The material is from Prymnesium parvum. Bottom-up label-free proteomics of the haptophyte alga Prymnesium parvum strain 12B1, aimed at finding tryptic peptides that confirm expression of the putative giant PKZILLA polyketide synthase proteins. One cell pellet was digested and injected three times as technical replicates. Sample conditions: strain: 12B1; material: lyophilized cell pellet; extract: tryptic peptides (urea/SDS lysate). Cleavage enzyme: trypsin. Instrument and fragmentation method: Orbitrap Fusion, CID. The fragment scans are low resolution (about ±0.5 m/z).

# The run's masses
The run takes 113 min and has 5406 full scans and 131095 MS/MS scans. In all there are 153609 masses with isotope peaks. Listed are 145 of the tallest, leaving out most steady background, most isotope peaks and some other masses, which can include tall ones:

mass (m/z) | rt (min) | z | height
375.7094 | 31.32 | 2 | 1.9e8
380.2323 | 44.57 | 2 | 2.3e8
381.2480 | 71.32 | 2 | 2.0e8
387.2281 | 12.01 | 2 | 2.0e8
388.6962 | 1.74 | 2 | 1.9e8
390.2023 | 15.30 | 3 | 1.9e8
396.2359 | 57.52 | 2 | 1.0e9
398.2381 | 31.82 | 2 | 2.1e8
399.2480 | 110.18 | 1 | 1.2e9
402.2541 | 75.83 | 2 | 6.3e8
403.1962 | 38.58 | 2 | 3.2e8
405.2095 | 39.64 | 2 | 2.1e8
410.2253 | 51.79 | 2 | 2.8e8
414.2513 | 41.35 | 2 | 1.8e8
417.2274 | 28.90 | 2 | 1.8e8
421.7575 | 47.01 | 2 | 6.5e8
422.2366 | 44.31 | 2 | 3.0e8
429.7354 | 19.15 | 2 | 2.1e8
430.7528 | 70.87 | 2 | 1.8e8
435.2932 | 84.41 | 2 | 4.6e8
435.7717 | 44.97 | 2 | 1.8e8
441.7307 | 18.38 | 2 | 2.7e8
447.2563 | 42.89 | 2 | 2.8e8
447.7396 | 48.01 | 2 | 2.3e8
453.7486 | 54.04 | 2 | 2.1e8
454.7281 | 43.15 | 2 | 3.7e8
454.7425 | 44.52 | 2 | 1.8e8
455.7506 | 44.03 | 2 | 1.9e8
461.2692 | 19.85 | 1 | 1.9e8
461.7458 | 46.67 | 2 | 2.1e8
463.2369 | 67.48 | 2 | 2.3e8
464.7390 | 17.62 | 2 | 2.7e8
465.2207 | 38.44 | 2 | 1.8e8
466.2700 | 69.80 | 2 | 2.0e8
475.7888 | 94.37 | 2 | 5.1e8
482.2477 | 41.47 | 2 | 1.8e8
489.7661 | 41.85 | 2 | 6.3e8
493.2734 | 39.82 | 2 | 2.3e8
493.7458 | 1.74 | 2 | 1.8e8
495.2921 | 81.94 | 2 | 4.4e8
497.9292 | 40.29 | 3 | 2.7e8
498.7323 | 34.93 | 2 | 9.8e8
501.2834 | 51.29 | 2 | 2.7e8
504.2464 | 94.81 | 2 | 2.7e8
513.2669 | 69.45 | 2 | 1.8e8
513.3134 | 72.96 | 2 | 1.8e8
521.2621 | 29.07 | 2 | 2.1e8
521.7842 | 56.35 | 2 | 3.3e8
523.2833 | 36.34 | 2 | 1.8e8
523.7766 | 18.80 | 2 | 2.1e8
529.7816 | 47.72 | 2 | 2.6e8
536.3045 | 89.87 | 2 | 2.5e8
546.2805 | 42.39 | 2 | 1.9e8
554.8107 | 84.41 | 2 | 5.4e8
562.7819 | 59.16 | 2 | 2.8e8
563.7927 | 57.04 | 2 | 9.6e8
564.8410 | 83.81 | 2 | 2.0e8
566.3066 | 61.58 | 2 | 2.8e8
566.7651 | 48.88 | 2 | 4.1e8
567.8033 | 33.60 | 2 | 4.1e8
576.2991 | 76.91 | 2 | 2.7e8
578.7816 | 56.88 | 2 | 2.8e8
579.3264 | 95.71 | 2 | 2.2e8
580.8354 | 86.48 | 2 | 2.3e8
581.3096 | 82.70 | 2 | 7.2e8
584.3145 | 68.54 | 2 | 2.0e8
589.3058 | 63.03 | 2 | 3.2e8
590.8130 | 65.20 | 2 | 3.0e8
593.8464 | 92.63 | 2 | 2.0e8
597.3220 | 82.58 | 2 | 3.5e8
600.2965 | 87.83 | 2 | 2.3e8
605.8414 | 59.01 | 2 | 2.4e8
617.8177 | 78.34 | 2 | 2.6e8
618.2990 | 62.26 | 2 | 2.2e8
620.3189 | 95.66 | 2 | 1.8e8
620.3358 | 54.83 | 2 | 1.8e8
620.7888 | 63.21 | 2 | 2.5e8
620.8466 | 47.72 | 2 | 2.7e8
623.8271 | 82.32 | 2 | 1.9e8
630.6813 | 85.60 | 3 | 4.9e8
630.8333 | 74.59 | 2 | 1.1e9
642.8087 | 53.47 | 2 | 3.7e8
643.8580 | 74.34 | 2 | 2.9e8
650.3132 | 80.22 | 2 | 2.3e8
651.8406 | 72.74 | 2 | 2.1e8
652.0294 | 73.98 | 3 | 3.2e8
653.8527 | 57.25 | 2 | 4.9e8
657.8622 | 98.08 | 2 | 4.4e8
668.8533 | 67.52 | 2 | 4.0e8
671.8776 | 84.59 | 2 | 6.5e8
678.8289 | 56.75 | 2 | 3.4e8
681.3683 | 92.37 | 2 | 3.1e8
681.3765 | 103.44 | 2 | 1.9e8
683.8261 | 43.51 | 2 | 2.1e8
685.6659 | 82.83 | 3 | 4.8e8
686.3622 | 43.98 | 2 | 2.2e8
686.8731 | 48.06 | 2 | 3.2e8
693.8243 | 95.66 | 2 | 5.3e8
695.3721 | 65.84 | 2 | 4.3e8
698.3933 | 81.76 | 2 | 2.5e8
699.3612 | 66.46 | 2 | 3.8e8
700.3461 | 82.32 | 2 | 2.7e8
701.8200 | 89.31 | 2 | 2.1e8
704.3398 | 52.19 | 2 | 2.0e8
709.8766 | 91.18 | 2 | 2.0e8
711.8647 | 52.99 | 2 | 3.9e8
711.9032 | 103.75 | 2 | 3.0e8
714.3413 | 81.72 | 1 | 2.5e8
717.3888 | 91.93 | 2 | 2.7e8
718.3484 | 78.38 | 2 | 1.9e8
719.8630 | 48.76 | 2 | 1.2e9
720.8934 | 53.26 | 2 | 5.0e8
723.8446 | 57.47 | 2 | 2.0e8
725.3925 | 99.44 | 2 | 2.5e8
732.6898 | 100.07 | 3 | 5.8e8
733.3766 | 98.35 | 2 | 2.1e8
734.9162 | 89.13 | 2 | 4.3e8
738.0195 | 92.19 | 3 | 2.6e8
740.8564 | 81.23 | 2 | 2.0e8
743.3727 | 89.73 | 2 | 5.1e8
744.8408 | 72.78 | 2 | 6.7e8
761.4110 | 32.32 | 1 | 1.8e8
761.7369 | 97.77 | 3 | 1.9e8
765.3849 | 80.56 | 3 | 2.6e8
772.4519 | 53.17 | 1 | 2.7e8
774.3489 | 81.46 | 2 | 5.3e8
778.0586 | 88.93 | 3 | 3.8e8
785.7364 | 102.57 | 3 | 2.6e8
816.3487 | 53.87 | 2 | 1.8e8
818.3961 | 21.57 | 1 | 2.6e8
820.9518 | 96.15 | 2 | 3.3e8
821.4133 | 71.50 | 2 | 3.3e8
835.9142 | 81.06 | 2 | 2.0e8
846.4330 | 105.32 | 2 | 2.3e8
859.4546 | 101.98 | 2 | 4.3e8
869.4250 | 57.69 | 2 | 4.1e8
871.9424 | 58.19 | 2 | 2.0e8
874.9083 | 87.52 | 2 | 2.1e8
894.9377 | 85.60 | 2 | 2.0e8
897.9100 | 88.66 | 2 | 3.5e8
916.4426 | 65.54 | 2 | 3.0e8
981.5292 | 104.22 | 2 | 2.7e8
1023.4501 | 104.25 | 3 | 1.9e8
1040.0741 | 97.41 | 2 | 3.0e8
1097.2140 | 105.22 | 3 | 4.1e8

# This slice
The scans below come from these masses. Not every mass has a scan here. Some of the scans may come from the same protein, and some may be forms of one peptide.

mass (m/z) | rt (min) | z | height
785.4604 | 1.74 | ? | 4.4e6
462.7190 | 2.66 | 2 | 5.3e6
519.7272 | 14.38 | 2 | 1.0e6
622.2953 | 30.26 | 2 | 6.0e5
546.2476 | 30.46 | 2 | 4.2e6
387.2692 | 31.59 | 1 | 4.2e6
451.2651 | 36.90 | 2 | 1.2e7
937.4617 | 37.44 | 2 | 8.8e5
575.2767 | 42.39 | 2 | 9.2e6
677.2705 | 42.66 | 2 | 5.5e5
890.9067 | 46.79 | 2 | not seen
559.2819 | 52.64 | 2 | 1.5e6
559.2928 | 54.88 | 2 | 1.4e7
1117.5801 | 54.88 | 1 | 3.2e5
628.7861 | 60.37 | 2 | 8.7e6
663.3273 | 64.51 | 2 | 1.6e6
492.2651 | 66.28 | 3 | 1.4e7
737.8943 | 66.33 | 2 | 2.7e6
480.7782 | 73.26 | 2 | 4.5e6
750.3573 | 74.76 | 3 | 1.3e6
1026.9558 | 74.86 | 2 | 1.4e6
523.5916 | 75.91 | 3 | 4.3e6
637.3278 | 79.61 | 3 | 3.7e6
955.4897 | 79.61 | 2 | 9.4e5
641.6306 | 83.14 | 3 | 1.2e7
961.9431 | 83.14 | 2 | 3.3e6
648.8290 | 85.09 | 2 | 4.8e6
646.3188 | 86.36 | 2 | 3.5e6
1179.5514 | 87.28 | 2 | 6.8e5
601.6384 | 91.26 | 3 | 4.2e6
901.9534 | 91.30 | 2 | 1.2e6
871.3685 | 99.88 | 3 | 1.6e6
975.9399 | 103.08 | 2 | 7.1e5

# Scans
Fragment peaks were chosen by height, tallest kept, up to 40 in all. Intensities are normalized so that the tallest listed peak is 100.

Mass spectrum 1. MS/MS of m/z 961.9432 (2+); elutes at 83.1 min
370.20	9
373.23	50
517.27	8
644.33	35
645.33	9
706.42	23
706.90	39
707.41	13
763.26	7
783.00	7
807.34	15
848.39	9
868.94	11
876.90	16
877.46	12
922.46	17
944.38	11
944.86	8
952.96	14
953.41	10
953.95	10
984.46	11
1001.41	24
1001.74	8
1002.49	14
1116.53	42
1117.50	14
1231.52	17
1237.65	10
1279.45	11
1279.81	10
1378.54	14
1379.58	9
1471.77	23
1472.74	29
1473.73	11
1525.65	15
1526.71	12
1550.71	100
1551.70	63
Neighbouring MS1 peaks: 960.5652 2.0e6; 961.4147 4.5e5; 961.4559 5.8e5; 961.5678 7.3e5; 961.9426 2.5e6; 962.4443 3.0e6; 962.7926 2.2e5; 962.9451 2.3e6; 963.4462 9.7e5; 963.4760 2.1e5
Candidate peptides: {"GLGGIFFDDQNDRDPEK": 0.99}
Peak annotations: 370.20 [a5]; 373.23 [y3]; 517.27 [a6]; 644.33 [y5]; 645.33 [y5 isotope]; 763.26 [y12 2+]; 807.34 [b8]; 848.39 [y14 2+]; 876.90 [y15 2+]; 922.46 [b9]; 952.96 [precursor-H2O 2+]; 984.46 [y8-NH3]; 1001.41 [y8]; 1116.53 [y9]; 1117.50 [y9 isotope]; 1231.52 [y10]; 1279.45 [b12]; 1378.54 [y11]; 1379.58 [y11 isotope]; 1525.65 [y12]; 1526.71 [y12 isotope]; 1550.71 [b14]; 1551.70 [b14 isotope]

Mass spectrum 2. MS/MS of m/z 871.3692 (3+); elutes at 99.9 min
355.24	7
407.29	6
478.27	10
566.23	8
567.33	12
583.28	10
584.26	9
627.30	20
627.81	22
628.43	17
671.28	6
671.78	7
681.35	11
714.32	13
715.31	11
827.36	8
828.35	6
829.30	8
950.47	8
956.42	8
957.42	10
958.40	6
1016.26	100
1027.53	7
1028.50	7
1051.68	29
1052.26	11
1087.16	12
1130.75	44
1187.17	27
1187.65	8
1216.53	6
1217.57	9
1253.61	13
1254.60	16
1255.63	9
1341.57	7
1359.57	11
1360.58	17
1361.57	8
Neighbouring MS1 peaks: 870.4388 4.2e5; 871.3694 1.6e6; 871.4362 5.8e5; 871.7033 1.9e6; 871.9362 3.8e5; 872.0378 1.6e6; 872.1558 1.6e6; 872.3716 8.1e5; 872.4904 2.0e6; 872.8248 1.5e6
Candidate peptides: {"WEYNHQVEEGSPEAEIMEC(+57.02)FK": 0.90}
Peak annotations: 566.23 [y4-NH3]; 583.28 [y4]; 627.30 [y10 2+]; 714.32 [y5]; 827.36 [y6]; 829.30 [b14 2+]; 956.42 [y7]; 957.42 [b7]; 958.40 [b7 isotope]; 1027.53 [y8]; 1253.61 [y10]; 1254.60 [b10-H2O]; 1255.63 [b10-H2O isotope]; 1341.57 [b11-H2O]; 1359.57 [b11]

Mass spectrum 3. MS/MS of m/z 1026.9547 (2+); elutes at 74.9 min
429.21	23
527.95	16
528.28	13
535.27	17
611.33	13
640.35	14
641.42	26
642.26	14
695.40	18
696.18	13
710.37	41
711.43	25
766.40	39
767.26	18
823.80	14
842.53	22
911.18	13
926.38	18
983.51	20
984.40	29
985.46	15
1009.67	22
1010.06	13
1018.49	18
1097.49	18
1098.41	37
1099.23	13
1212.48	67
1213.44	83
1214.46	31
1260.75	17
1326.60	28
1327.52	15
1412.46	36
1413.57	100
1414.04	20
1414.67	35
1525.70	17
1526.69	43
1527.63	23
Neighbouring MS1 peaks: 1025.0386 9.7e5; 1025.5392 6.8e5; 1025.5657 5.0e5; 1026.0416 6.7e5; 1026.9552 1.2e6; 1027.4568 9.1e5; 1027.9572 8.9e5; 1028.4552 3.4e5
Candidate peptides: {"VAEEVISLDNGC(+57.02)AC(+57.02)C(+57.02)TVR": 0.99}
Peak annotations: 429.21 [b4]; 528.28 [b5]; 535.27 [y4]; 641.42 [b6]; 642.26 [b6 isotope]; 695.40 [y5]; 710.37 [b7-H2O]; 711.43 [b7-H2O isotope]; 766.40 [y6]; 767.26 [y6 isotope]; 926.38 [y7]; 983.51 [y8]; 1097.49 [y9]; 1212.48 [y10]; 1412.46 [y12]; 1525.70 [y13]

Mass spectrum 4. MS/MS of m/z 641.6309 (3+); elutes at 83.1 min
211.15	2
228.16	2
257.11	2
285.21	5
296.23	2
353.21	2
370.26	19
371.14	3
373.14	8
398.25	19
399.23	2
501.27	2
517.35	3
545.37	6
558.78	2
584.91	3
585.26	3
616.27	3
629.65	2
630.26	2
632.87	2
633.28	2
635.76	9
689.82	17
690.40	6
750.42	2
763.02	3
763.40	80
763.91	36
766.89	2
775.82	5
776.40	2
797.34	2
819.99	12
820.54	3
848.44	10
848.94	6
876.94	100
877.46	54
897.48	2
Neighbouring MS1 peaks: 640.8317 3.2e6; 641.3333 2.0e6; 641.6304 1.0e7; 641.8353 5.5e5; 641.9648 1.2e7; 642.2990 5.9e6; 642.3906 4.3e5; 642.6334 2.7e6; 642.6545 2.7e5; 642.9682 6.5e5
The same neutral mass as scan 1, at another charge and at about the same time. Recurring here: that scan's y12 2+, y14 2+ and y15 2+.
Candidate peptides: {"GLGGIFFDDQNDRDPEK": 0.99}
Peak annotations: 228.16 [b3]; 285.21 [b4]; 370.26 [a5]; 398.25 [b5]; 399.23 [b5 isotope]; 545.37 [b6]; 616.27 [y10 2+]; 635.76 [precursor-H2O 3+]; 689.82 [y11 2+]; 763.40 [y12 2+]; 775.82 [b14 2+]; 819.99 [y13 2+]; 848.44 [y14 2+]; 876.94 [y15 2+]

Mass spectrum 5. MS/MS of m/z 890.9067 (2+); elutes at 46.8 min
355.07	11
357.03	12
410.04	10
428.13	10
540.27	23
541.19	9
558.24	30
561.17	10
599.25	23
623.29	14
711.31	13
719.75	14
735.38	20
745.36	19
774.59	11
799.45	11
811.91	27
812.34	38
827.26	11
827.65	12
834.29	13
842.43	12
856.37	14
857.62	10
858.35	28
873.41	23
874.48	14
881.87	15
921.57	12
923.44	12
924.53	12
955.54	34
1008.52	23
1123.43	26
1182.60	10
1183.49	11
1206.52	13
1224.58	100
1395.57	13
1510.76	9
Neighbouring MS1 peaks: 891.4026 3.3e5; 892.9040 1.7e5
Candidate peptides: {"SAPSPEQEPMQPTEPR": 0.90}
Peak annotations: 599.25 [y5]; 719.75 [y12 2+]; 812.34 [y14 2+]; 858.35 [y7]; 881.87 [precursor-H2O 2+]; 923.44 [b9]; 955.54 [y8]; 1182.60 [b11]

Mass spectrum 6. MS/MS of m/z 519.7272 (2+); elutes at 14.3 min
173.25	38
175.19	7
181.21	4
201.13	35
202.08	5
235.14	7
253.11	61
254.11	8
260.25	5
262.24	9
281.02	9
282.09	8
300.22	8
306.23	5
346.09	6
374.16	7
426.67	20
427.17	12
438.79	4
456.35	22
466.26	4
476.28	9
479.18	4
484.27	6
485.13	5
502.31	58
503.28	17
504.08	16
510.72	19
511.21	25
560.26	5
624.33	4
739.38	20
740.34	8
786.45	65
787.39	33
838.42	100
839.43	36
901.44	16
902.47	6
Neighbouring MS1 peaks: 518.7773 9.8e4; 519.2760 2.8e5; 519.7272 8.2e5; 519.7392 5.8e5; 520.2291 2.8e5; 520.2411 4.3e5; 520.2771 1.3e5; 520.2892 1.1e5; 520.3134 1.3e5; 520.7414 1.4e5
Candidate peptides: {"HDPEYYSK": 0.90}
Peak annotations: 235.14 [b2-H2O]; 253.11 [b2]; 281.02 [y4 2+]; 479.18 [b4]; 510.72 [precursor-H2O 2+]; 560.26 [y4]; 624.33 [b5-H2O]; 786.45 [y6]; 787.39 [y6 isotope]; 901.44 [y7]; 902.47 [y7 isotope]

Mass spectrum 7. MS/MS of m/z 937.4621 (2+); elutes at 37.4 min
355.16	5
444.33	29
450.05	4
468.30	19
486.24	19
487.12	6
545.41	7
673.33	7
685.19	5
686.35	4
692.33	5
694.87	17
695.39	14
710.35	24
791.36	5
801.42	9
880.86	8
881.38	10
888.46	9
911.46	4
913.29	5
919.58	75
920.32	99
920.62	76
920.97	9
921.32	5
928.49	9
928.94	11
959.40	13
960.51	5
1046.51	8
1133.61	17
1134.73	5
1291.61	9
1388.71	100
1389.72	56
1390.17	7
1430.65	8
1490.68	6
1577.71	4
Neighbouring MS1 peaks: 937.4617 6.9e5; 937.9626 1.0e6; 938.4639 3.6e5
Candidate peptides: {"LPSSTPGTSSASQQTPATR": 0.99}
Peak annotations: 444.33 [y4]; 468.30 [b5-H2O]; 486.24 [b5]; 487.12 [b5 isotope]; 545.41 [y5]; 673.33 [y6]; 694.87 [y14 2+]; 801.42 [y7]; 881.38 [y18 2+]; 888.46 [y8]; 928.49 [precursor-H2O 2+]; 959.40 [y9]; 960.51 [y9 isotope]; 1046.51 [y10]; 1133.61 [y11]; 1134.73 [y11 isotope]; 1291.61 [y13]; 1388.71 [y14]; 1389.72 [y14 isotope]; 1430.65 [b15]

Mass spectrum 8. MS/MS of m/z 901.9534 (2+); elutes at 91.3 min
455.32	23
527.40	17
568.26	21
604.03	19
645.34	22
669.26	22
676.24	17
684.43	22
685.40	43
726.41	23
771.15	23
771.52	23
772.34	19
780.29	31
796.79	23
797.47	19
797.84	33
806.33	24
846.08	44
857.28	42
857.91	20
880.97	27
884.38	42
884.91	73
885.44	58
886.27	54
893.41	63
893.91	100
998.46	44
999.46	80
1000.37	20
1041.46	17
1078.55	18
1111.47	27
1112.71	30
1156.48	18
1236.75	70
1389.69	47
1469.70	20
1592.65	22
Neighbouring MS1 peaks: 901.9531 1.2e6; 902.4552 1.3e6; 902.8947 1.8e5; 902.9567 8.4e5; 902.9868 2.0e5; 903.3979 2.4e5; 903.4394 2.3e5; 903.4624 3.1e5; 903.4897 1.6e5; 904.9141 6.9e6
Candidate peptides: {"TTLVNYILNSPDHGMK": 0.90}
Peak annotations: 684.43 [y6]; 771.15 [y7]; 885.44 [y8]; 893.91 [precursor-NH3 2+]; 998.46 [y9]; 1111.47 [y10]; 1469.70 [y13-H2O]

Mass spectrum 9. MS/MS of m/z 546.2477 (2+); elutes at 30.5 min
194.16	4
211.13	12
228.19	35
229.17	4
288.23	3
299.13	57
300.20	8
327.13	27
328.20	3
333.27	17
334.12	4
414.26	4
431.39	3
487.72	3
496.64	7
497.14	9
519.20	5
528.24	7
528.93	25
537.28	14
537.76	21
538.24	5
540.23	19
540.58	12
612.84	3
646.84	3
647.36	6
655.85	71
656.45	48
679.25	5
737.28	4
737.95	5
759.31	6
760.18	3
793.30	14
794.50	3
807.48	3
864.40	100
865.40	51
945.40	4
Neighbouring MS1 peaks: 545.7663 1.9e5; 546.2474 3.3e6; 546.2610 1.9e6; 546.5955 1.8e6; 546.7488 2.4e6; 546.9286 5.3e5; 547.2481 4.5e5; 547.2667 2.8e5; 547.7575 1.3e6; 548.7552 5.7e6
Candidate peptides: {"VQANC(+57.02)GEWK": 0.99}
Peak annotations: 211.13 [b2-NH3]; 228.19 [b2]; 299.13 [b3]; 333.27 [y2]; 487.72 [y8-H2O 2+]; 497.14 [y8 2+]; 519.20 [y4]; 537.28 [precursor-H2O 2+]; 679.25 [y5]; 759.31 [b7]; 760.18 [b7 isotope]; 793.30 [y6]; 794.50 [y6 isotope]; 864.40 [y7]; 865.40 [y7 isotope]; 945.40 [b8]

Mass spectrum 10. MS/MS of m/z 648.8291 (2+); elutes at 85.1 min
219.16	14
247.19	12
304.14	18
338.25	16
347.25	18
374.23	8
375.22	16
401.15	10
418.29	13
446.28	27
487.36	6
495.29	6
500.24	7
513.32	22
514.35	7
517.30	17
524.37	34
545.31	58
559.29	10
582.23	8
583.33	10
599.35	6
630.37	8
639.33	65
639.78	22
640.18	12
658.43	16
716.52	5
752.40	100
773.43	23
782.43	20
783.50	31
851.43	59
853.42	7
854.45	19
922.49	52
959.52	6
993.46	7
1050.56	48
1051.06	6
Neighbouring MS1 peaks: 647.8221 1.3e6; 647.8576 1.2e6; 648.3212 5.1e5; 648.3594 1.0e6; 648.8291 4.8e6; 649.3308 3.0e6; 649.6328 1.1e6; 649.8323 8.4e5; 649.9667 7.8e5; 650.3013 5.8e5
Candidate peptides: {"VFGAAVLDGEYR": 0.99}
Peak annotations: 219.16 [a2]; 247.19 [b2]; 304.14 [b3]; 338.25 [y2]; 347.25 [a4]; 375.22 [b4]; 418.29 [a5]; 446.28 [b5]; 524.37 [y4]; 545.31 [b6]; 599.35 [y11 2+]; 630.37 [a7]; 639.33 [y5]; 639.78 [precursor-H2O 2+]; 658.43 [b7]; 752.40 [y6]; 773.43 [b8]; 851.43 [y7]; 922.49 [y8]; 959.52 [b10]; 993.46 [y9]; 1050.56 [y10]

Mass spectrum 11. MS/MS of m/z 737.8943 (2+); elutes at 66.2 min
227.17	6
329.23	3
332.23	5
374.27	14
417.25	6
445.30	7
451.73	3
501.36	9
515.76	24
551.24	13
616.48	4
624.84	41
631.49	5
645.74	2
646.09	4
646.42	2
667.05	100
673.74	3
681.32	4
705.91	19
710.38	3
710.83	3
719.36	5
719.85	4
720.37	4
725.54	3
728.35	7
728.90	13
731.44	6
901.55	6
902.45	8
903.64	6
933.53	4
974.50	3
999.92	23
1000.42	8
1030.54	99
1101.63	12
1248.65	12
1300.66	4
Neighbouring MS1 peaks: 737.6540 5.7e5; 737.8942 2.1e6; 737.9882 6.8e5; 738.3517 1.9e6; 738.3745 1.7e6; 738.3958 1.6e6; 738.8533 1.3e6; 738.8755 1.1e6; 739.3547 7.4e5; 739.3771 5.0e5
Candidate peptides: {"LIFAPSDDDKVVR": 0.99}
Peak annotations: 227.17 [b2]; 374.27 [b3]; 417.25 [a4]; 445.30 [b4]; 501.36 [y4]; 515.76 [y9 2+]; 551.24 [y10 2+]; 616.48 [y5]; 624.84 [y11 2+]; 681.32 [y12 2+]; 728.90 [precursor-H2O 2+]; 731.44 [y6]; 933.53 [y8]; 974.50 [b9]; 1030.54 [y9]; 1101.63 [y10]; 1248.65 [y11]; 1300.66 [b12]

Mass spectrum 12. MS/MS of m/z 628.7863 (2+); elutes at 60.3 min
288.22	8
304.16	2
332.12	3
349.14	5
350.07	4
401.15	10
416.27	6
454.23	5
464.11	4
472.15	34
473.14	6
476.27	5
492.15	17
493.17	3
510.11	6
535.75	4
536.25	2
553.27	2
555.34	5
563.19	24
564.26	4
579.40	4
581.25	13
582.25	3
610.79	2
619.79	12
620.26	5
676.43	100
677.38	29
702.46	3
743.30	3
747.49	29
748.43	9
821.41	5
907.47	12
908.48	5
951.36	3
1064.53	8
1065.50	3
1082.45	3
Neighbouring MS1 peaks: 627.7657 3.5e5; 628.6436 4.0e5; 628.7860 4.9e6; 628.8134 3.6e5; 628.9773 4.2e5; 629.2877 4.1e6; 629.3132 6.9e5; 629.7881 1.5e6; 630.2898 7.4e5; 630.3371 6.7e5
Candidate peptides: {"EGYC(+57.02)APYQIR": 0.99}
Peak annotations: 288.22 [y2]; 332.12 [b3-H2O]; 416.27 [y3]; 454.23 [y7 2+]; 492.15 [b4-H2O]; 510.11 [b4]; 535.75 [y8 2+]; 553.27 [a5]; 563.19 [b5-H2O]; 579.40 [y4]; 581.25 [b5]; 582.25 [b5 isotope]; 619.79 [precursor-H2O 2+]; 676.43 [y5]; 677.38 [y5 isotope]; 747.49 [y6]; 748.43 [y6 isotope]; 907.47 [y7]; 908.48 [y7 isotope]; 951.36 [b8-H2O]; 1064.53 [b9-H2O]; 1082.45 [b9]

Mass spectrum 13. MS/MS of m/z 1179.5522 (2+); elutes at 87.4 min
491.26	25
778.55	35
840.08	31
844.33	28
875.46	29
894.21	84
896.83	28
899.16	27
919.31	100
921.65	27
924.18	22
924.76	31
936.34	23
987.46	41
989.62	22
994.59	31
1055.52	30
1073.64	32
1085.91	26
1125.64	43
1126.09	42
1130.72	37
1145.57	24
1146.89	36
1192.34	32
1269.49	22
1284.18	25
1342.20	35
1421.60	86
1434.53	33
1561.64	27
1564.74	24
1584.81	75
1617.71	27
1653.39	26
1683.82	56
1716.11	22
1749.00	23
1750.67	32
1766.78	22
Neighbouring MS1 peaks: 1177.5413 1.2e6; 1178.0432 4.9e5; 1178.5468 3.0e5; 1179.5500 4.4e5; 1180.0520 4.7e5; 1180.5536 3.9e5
Candidate peptides: {"AGC(+57.02)SLSVVYGSM(+15.99)PQEALASATSR": 0.90}
Peak annotations: 994.59 [b10]; 1130.72 [y11]; 1421.60 [y14]; 1564.74 [b15-H2O]; 1584.81 [y15]; 1683.82 [y16]; 1749.00 [b17-H2O]; 1766.78 [b17]

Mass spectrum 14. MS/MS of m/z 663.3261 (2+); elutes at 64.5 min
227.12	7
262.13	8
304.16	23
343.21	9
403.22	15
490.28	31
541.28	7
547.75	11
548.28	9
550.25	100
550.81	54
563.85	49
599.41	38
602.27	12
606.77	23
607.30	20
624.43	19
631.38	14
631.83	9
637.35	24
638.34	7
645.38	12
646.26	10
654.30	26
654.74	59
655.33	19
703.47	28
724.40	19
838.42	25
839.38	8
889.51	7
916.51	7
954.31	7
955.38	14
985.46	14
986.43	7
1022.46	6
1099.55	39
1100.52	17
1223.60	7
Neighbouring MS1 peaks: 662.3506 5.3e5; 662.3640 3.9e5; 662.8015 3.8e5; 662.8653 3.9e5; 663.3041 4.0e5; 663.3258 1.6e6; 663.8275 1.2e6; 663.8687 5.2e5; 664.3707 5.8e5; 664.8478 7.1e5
Candidate peptides: {"ILNM(+15.99)NSFSVER": 0.99}
Peak annotations: 227.12 [b2]; 304.16 [y2]; 403.22 [y3]; 490.28 [y4]; 541.28 [y9-H2O 2+]; 550.25 [y9 2+]; 602.27 [b5]; 606.77 [y10 2+]; 637.35 [y5]; 638.34 [y5 isotope]; 654.74 [precursor-H2O 2+]; 724.40 [y6]; 838.42 [y7]; 839.38 [y7 isotope]; 985.46 [y8]; 986.43 [y8 isotope]; 1022.46 [b9]; 1099.55 [y9]; 1100.52 [y9 isotope]

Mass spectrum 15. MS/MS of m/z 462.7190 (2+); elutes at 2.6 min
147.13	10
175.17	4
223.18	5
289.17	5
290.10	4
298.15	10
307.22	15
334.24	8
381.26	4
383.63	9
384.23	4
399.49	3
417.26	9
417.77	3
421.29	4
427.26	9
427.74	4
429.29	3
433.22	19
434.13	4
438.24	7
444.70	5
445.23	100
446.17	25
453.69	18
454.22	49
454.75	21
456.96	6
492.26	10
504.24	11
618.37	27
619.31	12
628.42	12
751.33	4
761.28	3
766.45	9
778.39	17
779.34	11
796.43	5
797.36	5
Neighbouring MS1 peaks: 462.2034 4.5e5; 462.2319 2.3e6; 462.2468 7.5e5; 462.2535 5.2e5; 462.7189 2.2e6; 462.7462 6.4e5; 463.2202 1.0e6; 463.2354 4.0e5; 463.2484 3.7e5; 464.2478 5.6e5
Candidate peptides: {"RFEANC(+57.02)K": 0.99}
Peak annotations: 147.13 [y1]; 289.17 [y2-H2O]; 307.22 [y2]; 421.29 [y3]; 433.22 [b3]; 434.13 [b3 isotope]; 454.22 [precursor-H2O 2+]; 492.26 [y4]; 504.24 [b4]; 618.37 [b5]; 619.31 [b5 isotope]; 751.33 [y6-NH3]; 761.28 [b6-NH3]; 778.39 [b6]; 779.34 [b6 isotope]

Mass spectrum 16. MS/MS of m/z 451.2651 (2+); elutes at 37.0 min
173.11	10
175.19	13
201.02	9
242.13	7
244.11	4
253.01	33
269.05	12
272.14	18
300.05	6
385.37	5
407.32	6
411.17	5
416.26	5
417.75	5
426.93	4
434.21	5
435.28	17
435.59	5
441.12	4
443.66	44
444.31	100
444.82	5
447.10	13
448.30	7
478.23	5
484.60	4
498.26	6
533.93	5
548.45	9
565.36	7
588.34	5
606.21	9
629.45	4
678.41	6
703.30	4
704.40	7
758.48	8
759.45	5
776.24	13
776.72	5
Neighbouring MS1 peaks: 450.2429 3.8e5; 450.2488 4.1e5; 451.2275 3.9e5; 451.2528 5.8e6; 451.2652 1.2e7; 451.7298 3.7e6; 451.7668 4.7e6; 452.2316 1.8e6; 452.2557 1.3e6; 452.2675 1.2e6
Candidate peptides: unassigned

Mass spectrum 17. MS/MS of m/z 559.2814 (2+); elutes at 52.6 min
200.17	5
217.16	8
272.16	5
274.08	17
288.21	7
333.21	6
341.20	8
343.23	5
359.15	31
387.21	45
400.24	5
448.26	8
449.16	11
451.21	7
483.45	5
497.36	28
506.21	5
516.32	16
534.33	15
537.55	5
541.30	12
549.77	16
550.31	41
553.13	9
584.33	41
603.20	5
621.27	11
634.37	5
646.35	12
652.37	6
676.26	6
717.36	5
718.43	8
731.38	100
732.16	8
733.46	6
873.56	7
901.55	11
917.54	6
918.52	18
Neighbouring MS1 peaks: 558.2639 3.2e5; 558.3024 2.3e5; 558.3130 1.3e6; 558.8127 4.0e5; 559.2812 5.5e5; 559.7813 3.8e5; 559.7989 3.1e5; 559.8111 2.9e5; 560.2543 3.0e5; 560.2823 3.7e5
Candidate peptides: {"SEGIFSPQPR": 0.99}
Peak annotations: 217.16 [b2]; 272.16 [y2]; 274.08 [b3]; 359.15 [a4]; 387.21 [b4]; 400.24 [y3]; 451.21 [y8 2+]; 497.36 [y4]; 516.32 [b5-H2O]; 534.33 [b5]; 550.31 [precursor-H2O 2+]; 584.33 [y5]; 621.27 [b6]; 718.43 [b7]; 731.38 [y6]; 901.55 [y8]

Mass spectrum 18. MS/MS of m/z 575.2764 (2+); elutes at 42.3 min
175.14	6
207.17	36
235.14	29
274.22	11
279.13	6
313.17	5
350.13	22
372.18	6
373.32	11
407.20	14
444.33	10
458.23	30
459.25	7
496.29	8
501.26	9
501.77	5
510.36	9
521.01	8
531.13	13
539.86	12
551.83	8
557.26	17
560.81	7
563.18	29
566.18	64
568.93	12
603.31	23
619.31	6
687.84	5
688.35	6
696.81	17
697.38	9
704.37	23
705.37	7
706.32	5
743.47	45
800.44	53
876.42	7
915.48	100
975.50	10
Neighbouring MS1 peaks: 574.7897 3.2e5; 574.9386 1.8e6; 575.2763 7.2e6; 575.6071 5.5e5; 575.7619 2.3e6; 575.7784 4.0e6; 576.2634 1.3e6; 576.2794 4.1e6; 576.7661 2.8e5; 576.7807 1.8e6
Candidate peptides: {"AYDGPDSAVVR": 0.99}
Peak annotations: 175.14 [y1]; 207.17 [a2]; 235.14 [b2]; 274.22 [y2]; 350.13 [b3]; 372.18 [y7 2+]; 373.32 [y3]; 407.20 [b4]; 444.33 [y4]; 458.23 [y9 2+]; 539.86 [y10 2+]; 566.18 [precursor-H2O 2+]; 619.31 [b6]; 688.35 [b7-H2O]; 706.32 [b7]; 743.47 [y7]; 800.44 [y8]; 876.42 [b9]; 915.48 [y9]; 975.50 [b10]

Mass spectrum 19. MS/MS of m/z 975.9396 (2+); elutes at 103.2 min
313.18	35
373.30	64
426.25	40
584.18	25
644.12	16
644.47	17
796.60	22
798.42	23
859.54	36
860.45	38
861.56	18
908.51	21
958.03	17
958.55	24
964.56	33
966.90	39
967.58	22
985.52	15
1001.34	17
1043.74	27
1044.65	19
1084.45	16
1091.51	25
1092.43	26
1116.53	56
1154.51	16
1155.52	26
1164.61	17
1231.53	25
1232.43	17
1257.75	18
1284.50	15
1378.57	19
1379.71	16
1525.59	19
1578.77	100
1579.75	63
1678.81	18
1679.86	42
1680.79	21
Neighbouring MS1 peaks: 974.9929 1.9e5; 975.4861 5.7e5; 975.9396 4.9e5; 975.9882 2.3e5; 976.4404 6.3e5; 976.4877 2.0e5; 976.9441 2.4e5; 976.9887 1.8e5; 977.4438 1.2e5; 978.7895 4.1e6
Relative to scan 1, this peptide measures about 27.99 Da heavier. The peaks in common include that scan's y3, y5, y8, y9, y10, y11 and y12. Shifted by that mass: scan 1's b14 to 1578.77.
Candidate peptides: {"(+27.99)-GLGGIFFDDQNDRDPEK": 0.90}
Peak annotations: 313.18 [b4]; 373.30 [y3]; 426.25 [b5]; 644.47 [y5]; 966.90 [precursor-H2O 2+]; 1001.34 [y8]; 1116.53 [y9]; 1231.53 [y10]; 1232.43 [y10 isotope]; 1378.57 [y11]; 1379.71 [y11 isotope]; 1525.59 [y12]; 1578.77 [b14]; 1579.75 [b14 isotope]; 1678.81 [y14-NH3]

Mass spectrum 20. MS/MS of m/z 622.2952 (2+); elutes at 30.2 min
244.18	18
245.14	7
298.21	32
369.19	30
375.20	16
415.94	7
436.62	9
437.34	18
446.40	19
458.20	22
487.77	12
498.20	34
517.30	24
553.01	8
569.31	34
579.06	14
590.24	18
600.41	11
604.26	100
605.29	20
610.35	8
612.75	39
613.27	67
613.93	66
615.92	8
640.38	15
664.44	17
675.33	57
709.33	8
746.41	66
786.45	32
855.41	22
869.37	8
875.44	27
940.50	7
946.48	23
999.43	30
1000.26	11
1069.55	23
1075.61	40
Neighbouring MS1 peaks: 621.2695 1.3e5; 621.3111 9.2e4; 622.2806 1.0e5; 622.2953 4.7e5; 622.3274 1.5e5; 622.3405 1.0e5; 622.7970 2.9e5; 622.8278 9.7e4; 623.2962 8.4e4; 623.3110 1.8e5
Candidate peptides: {"PAEAEAASAAAER": 0.99}
Peak annotations: 298.21 [b3]; 369.19 [b4]; 375.20 [y3]; 446.40 [y4]; 498.20 [b5]; 517.30 [y5]; 569.31 [b6]; 604.26 [y6]; 605.29 [y6 isotope]; 613.27 [precursor-H2O 2+]; 640.38 [b7]; 675.33 [y7]; 709.33 [b8-H2O]; 746.41 [y8]; 869.37 [b10]; 875.44 [y9]; 940.50 [b11]; 946.48 [y10]; 1069.55 [b12]; 1075.61 [y11]

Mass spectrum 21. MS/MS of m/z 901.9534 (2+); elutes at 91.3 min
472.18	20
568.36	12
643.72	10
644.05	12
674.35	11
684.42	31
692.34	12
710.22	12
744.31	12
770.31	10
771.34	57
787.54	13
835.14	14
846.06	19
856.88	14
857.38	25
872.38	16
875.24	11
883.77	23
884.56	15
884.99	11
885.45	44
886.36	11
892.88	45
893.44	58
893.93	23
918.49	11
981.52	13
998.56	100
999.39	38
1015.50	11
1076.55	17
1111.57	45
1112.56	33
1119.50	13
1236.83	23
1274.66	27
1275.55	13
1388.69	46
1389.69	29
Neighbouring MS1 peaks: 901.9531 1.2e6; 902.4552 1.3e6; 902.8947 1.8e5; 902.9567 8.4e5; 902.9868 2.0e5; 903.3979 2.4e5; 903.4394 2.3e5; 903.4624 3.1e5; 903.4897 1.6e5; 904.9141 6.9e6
Same precursor as scan 8 and at about the same time. Shared peaks include that scan's y6, y7, y8, y9 and y10.
Candidate peptides: {"TTLVNYILNSPDHGMK": 0.99}
Peak annotations: 472.18 [y4]; 674.35 [b6-H2O]; 684.42 [y6]; 692.34 [b6]; 744.31 [y13 2+]; 771.34 [y7]; 787.54 [b7-H2O]; 885.45 [y8]; 886.36 [y8 isotope]; 893.44 [precursor-H2O 2+]; 918.49 [b8]; 981.52 [y9-NH3]; 998.56 [y9]; 999.39 [y9 isotope]; 1015.50 [b9-NH3]; 1111.57 [y10]; 1112.56 [y10 isotope]; 1119.50 [b10]; 1274.66 [y11]; 1275.55 [y11 isotope]; 1388.69 [y12]; 1389.69 [y12 isotope]

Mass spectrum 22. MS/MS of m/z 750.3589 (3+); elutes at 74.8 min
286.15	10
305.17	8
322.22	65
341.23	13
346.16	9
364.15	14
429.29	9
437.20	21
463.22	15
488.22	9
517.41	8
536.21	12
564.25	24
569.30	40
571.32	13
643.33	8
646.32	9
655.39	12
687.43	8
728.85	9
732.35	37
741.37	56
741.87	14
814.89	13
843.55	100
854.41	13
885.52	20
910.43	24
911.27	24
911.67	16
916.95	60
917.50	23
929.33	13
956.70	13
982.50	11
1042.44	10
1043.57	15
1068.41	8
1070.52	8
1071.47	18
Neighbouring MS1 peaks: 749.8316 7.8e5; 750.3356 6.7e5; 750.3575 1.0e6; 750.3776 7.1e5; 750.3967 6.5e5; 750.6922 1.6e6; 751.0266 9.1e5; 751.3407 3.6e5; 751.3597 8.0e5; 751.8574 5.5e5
Candidate peptides: {"LGDMFGETSSVEATHVAPTATK": 0.90}
Peak annotations: 286.15 [b3]; 463.22 [y9 2+]; 517.41 [y5]; 536.21 [a5]; 564.25 [b5]; 571.32 [y6-NH3]; 687.43 [y7]; 732.35 [b7-H2O]; 741.37 [y15-H2O 2+]; 814.89 [y16 2+]; 843.55 [y17 2+]; 910.43 [a9]; 916.95 [y18 2+]; 982.50 [y19 2+]; 1068.41 [y21 2+]

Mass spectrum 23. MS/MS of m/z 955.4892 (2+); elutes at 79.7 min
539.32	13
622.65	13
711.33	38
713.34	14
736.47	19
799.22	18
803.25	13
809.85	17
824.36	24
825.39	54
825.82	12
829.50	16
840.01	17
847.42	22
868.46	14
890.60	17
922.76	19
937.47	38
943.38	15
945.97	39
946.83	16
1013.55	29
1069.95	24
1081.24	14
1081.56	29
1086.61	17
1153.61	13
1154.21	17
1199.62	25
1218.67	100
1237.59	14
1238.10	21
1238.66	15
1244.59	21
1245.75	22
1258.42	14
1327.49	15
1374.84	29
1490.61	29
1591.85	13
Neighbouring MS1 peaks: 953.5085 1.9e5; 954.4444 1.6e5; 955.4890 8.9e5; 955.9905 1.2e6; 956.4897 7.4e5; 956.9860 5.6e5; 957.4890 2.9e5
Candidate peptides: {"FIFQGVHEQIQYTTAK": 0.99}
Peak annotations: 711.33 [y6]; 824.36 [y7]; 825.39 [y14 2+]; 829.50 [b7]; 1081.56 [y9]; 1086.61 [b9]; 1199.62 [b10]; 1218.67 [y10]; 1327.49 [b11]; 1374.84 [y12]; 1490.61 [b12]; 1591.85 [b13]

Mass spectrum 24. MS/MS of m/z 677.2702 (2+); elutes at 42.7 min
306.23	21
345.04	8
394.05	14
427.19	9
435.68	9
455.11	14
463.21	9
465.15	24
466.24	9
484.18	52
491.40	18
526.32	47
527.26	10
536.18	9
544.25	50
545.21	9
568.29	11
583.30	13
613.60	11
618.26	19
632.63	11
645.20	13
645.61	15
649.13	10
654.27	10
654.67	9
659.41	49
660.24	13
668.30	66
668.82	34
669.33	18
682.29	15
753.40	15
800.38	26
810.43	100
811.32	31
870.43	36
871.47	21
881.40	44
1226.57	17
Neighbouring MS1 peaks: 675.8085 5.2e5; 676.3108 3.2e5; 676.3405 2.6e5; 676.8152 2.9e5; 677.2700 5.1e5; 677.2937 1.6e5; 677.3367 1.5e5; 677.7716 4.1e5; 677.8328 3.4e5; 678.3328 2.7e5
Candidate peptides: {"EDDLAGANM(+15.99)DMR": 0.90, "EDDLAGANMDM(+15.99)R": 0.05}
Peak annotations (top candidate): 306.23 [y2]; 526.32 [b5-H2O]; 527.26 [b5-H2O isotope]; 544.25 [b5]; 545.21 [b5 isotope]; 568.29 [y4]; 583.30 [b6-H2O]; 654.27 [b7-H2O]; 668.30 [precursor-H2O 2+]; 682.29 [y5]; 753.40 [y6]; 810.43 [y7]; 811.32 [y7 isotope]; 881.40 [y8]

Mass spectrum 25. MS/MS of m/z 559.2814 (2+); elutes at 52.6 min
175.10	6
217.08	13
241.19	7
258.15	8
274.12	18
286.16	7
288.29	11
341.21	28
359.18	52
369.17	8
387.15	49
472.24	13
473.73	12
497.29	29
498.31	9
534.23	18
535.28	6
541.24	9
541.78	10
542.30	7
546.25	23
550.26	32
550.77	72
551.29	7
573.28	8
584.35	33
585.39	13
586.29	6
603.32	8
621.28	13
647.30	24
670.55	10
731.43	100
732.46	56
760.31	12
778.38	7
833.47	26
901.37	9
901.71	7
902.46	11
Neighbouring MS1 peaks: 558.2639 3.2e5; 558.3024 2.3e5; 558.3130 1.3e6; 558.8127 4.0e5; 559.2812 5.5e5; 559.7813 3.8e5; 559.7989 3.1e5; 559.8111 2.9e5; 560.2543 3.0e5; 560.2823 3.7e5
The same precursor as scan 17 and at about the same time. The peaks in common include scan 17's b3, b4, b5, b6, y4, y5, y6 and y8.
Candidate peptides: {"SEGIFSPQPR": 0.99}
Peak annotations: 175.10 [y1]; 217.08 [b2]; 274.12 [b3]; 359.18 [a4]; 369.17 [b4-H2O]; 387.15 [b4]; 497.29 [y4]; 498.31 [y4 isotope]; 534.23 [b5]; 535.28 [b5 isotope]; 550.77 [precursor-H2O 2+]; 584.35 [y5]; 585.39 [y5 isotope]; 603.32 [b6-H2O]; 621.28 [b6]; 731.43 [y6]; 732.46 [y6 isotope]; 901.37 [y8]

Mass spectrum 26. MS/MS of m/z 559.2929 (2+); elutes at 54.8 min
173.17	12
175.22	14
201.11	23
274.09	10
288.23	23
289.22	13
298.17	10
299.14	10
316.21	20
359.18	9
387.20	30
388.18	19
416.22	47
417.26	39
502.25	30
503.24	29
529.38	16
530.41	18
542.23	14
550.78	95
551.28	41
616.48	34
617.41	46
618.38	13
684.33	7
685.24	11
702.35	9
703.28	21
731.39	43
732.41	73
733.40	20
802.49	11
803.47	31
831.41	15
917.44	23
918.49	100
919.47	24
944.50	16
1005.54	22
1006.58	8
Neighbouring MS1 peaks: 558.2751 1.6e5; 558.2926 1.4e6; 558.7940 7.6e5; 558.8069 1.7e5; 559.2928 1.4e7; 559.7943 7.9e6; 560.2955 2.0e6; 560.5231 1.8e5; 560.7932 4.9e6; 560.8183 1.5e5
Candidate peptides: {"LSDADSIQLR": 0.99}
Peak annotations: 173.17 [a2]; 175.22 [y1]; 201.11 [b2]; 288.23 [y2]; 298.17 [b3-H2O]; 316.21 [b3]; 359.18 [a4]; 387.20 [b4]; 416.22 [y3]; 502.25 [b5]; 529.38 [y4]; 550.78 [precursor-H2O 2+]; 551.28 [precursor-NH3 2+]; 616.48 [y5]; 684.33 [b7-H2O]; 702.35 [b7]; 731.39 [y6]; 802.49 [y7]; 917.44 [y8]

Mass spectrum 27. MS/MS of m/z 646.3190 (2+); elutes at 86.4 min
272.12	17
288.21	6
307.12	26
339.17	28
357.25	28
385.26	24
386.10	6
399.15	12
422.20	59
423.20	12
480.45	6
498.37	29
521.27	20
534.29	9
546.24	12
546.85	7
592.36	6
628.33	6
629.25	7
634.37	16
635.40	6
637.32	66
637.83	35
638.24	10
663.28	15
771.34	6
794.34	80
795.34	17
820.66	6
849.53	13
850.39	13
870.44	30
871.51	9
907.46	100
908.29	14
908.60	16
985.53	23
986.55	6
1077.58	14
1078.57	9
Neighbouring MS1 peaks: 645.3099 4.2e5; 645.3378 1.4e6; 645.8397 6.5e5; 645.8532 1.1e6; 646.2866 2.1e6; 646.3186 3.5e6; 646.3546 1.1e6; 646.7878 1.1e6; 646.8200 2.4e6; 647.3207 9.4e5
Candidate peptides: {"VDGIIC(+57.02)LVDC(+57.02)K": 0.99}
Peak annotations: 272.12 [b3]; 307.12 [y2]; 357.25 [a4]; 385.26 [b4]; 386.10 [b4 isotope]; 422.20 [y3]; 423.20 [y3 isotope]; 480.45 [b5-H2O]; 498.37 [b5]; 521.27 [y4]; 634.37 [y5]; 635.40 [y5 isotope]; 637.32 [precursor-H2O 2+]; 771.34 [b7]; 794.34 [y6]; 795.34 [y6 isotope]; 870.44 [b8]; 871.51 [b8 isotope]; 907.46 [y7]; 908.29 [y7 isotope]; 985.53 [b9]; 986.55 [b9 isotope]; 1077.58 [y9]; 1078.57 [y9 isotope]

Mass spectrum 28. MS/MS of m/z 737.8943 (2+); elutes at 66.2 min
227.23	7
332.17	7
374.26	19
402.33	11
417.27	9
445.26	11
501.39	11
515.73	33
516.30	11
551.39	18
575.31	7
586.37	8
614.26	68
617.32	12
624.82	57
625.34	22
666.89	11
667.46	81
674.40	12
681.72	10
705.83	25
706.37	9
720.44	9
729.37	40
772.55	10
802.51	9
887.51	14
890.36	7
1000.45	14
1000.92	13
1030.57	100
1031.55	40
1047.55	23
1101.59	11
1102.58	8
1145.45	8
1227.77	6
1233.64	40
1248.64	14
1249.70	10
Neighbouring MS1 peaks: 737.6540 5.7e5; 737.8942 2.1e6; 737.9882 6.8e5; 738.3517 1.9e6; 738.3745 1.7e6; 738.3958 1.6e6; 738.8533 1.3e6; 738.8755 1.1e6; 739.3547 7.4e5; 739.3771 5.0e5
The same precursor as scan 11 and at about the same time. Recurring here: that scan's y4, y9, y9 2+, y10, y10 2+, y11, y11 2+ and y12 2+.
Candidate peptides: {"LIFAPSDDDKVVR": 0.99}
Peak annotations: 227.23 [b2]; 374.26 [b3]; 417.27 [a4]; 445.26 [b4]; 501.39 [y4]; 515.73 [y9 2+]; 551.39 [y10 2+]; 624.82 [y11 2+]; 681.72 [y12 2+]; 729.37 [precursor-H2O 2+]; 1030.57 [y9]; 1031.55 [y9 isotope]; 1101.59 [y10]; 1102.58 [b10]; 1248.64 [y11]; 1249.70 [y11 isotope]

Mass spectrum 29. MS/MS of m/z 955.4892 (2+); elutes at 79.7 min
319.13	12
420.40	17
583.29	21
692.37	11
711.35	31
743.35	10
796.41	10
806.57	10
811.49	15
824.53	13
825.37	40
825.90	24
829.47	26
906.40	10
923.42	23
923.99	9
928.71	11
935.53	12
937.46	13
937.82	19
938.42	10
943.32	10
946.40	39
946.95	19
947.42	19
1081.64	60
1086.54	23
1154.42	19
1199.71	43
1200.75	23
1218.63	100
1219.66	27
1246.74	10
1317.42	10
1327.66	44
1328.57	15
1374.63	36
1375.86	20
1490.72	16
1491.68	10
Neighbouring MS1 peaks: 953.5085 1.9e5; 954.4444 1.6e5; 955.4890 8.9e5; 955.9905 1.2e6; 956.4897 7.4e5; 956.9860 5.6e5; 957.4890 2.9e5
The same precursor as scan 23 and at about the same time. Recurring here: that scan's b11, b12, y6, y7, y9, y10, y12 and y14 2+.
Candidate peptides: {"FIFQGVHEQIQYTTAK": 0.99}
Peak annotations: 319.13 [y3]; 420.40 [y4]; 583.29 [y5]; 692.37 [b6]; 711.35 [y6]; 796.41 [b13 2+]; 811.49 [b7-H2O]; 824.53 [y7]; 825.37 [y14 2+]; 829.47 [b7]; 935.53 [y8-NH3]; 946.40 [precursor-H2O 2+]; 1081.64 [y9]; 1086.54 [b9]; 1199.71 [b10]; 1200.75 [b10 isotope]; 1218.63 [y10]; 1219.66 [y10 isotope]; 1327.66 [b11]; 1328.57 [b11 isotope]; 1374.63 [y12]; 1490.72 [b12]; 1491.68 [b12 isotope]

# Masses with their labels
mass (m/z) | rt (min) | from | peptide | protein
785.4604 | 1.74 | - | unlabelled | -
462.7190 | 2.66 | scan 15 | RFEANC(+57.02)K | coproporphyrinogen oxidase (A0AB34J8I0)
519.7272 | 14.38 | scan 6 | HDPEYYSK | coproporphyrinogen oxidase (A0AB34J8I0)
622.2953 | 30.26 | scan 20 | PAEAEAASAAAER | Plus3 domain-containing protein (A0AB34J7F7)
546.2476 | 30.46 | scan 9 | VQANC(+57.02)GEWK | CobW C-terminal domain-containing protein (A0AB34KC63)
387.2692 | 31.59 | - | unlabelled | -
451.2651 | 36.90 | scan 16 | unlabelled | -
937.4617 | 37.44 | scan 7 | LPSSTPGTSSASQQTPATR | Peptidase S59 domain-containing protein (A0AB34JCT1)
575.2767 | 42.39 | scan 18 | AYDGPDSAVVR | CobW C-terminal domain-containing protein (A0AB34KC63)
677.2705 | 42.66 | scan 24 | EDDLAGANM(+15.99)DMR (site uncertain) | coproporphyrinogen oxidase (A0AB34J8I0)
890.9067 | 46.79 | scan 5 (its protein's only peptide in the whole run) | SAPSPEQEPMQPTEPR | RING-type domain-containing protein (A0AB34J0I0) (rests on one peptide)
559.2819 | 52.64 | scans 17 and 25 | SEGIFSPQPR | Peptidase S59 domain-containing protein (A0AB34JCT1)
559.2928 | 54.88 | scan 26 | LSDADSIQLR | CobW C-terminal domain-containing protein (A0AB34KC63)
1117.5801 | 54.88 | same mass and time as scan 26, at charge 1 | LSDADSIQLR | CobW C-terminal domain-containing protein (A0AB34KC63)
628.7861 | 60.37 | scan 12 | EGYC(+57.02)APYQIR | CobW C-terminal domain-containing protein (A0AB34KC63)
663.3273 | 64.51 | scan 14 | ILNM(+15.99)NSFSVER | CobW C-terminal domain-containing protein (A0AB34KC63)
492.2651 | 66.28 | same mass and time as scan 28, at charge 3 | LIFAPSDDDKVVR | CobW C-terminal domain-containing protein (A0AB34KC63)
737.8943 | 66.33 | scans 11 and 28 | LIFAPSDDDKVVR | CobW C-terminal domain-containing protein (A0AB34KC63)
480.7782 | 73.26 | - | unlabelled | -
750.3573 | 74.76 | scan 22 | LGDMFGETSSVEATHVAPTATK | Peptidase S59 domain-containing protein (A0AB34JCT1)
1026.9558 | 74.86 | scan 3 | VAEEVISLDNGC(+57.02)AC(+57.02)C(+57.02)TVR | CobW C-terminal domain-containing protein (A0AB34KC63)
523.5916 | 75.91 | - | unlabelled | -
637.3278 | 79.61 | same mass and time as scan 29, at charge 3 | FIFQGVHEQIQYTTAK | CobW C-terminal domain-containing protein (A0AB34KC63)
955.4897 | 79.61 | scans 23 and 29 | FIFQGVHEQIQYTTAK | CobW C-terminal domain-containing protein (A0AB34KC63)
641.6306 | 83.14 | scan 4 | GLGGIFFDDQNDRDPEK | coproporphyrinogen oxidase (A0AB34J8I0)
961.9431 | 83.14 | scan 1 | GLGGIFFDDQNDRDPEK | coproporphyrinogen oxidase (A0AB34J8I0)
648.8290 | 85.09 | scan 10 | VFGAAVLDGEYR | CMP/dCMP-type deaminase domain-containing protein (A0AB34K6R4)
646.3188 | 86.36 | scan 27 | VDGIIC(+57.02)LVDC(+57.02)K | CobW C-terminal domain-containing protein (A0AB34KC63)
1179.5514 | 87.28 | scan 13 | AGC(+57.02)SLSVVYGSM(+15.99)PQEALASATSR | coproporphyrinogen oxidase (A0AB34J8I0)
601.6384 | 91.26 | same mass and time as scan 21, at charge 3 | TTLVNYILNSPDHGMK | CobW C-terminal domain-containing protein (A0AB34KC63)
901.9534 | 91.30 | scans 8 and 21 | TTLVNYILNSPDHGMK | CobW C-terminal domain-containing protein (A0AB34KC63)
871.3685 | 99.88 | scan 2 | WEYNHQVEEGSPEAEIMEC(+57.02)FK | coproporphyrinogen oxidase (A0AB34J8I0)
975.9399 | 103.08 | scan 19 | (+27.99)-GLGGIFFDDQNDRDPEK | coproporphyrinogen oxidase (A0AB34J8I0)

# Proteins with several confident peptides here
- Scans 1, 2, 4, 6, 13, 15, 19 and 24: 6 peptides of coproporphyrinogen oxidase (AB1Y20_003871, A0AB34J8I0). These scans cover residues 62-73, 75-81, 126-148, 229-236, 255-271 and 348-368 of its 374 residues.
- Scans 3, 8, 9, 11, 12, 14, 18, 21, 23, 26, 27, 28 and 29: 10 peptides of CobW C-terminal domain-containing protein (AB1Y20_000960, A0AB34KC63). These scans cover residues 5-14, 21-29, 45-54, 61-84, 116-131, 155-172, 221-231, 301-311 and 436-451 of its 485 residues.
- Scans 7, 17, 22 and 25: 3 peptides of Peptidase S59 domain-containing protein (AB1Y20_002790, A0AB34JCT1). These scans cover residues 725-746, 750-768 and 778-787 of its 1006 residues.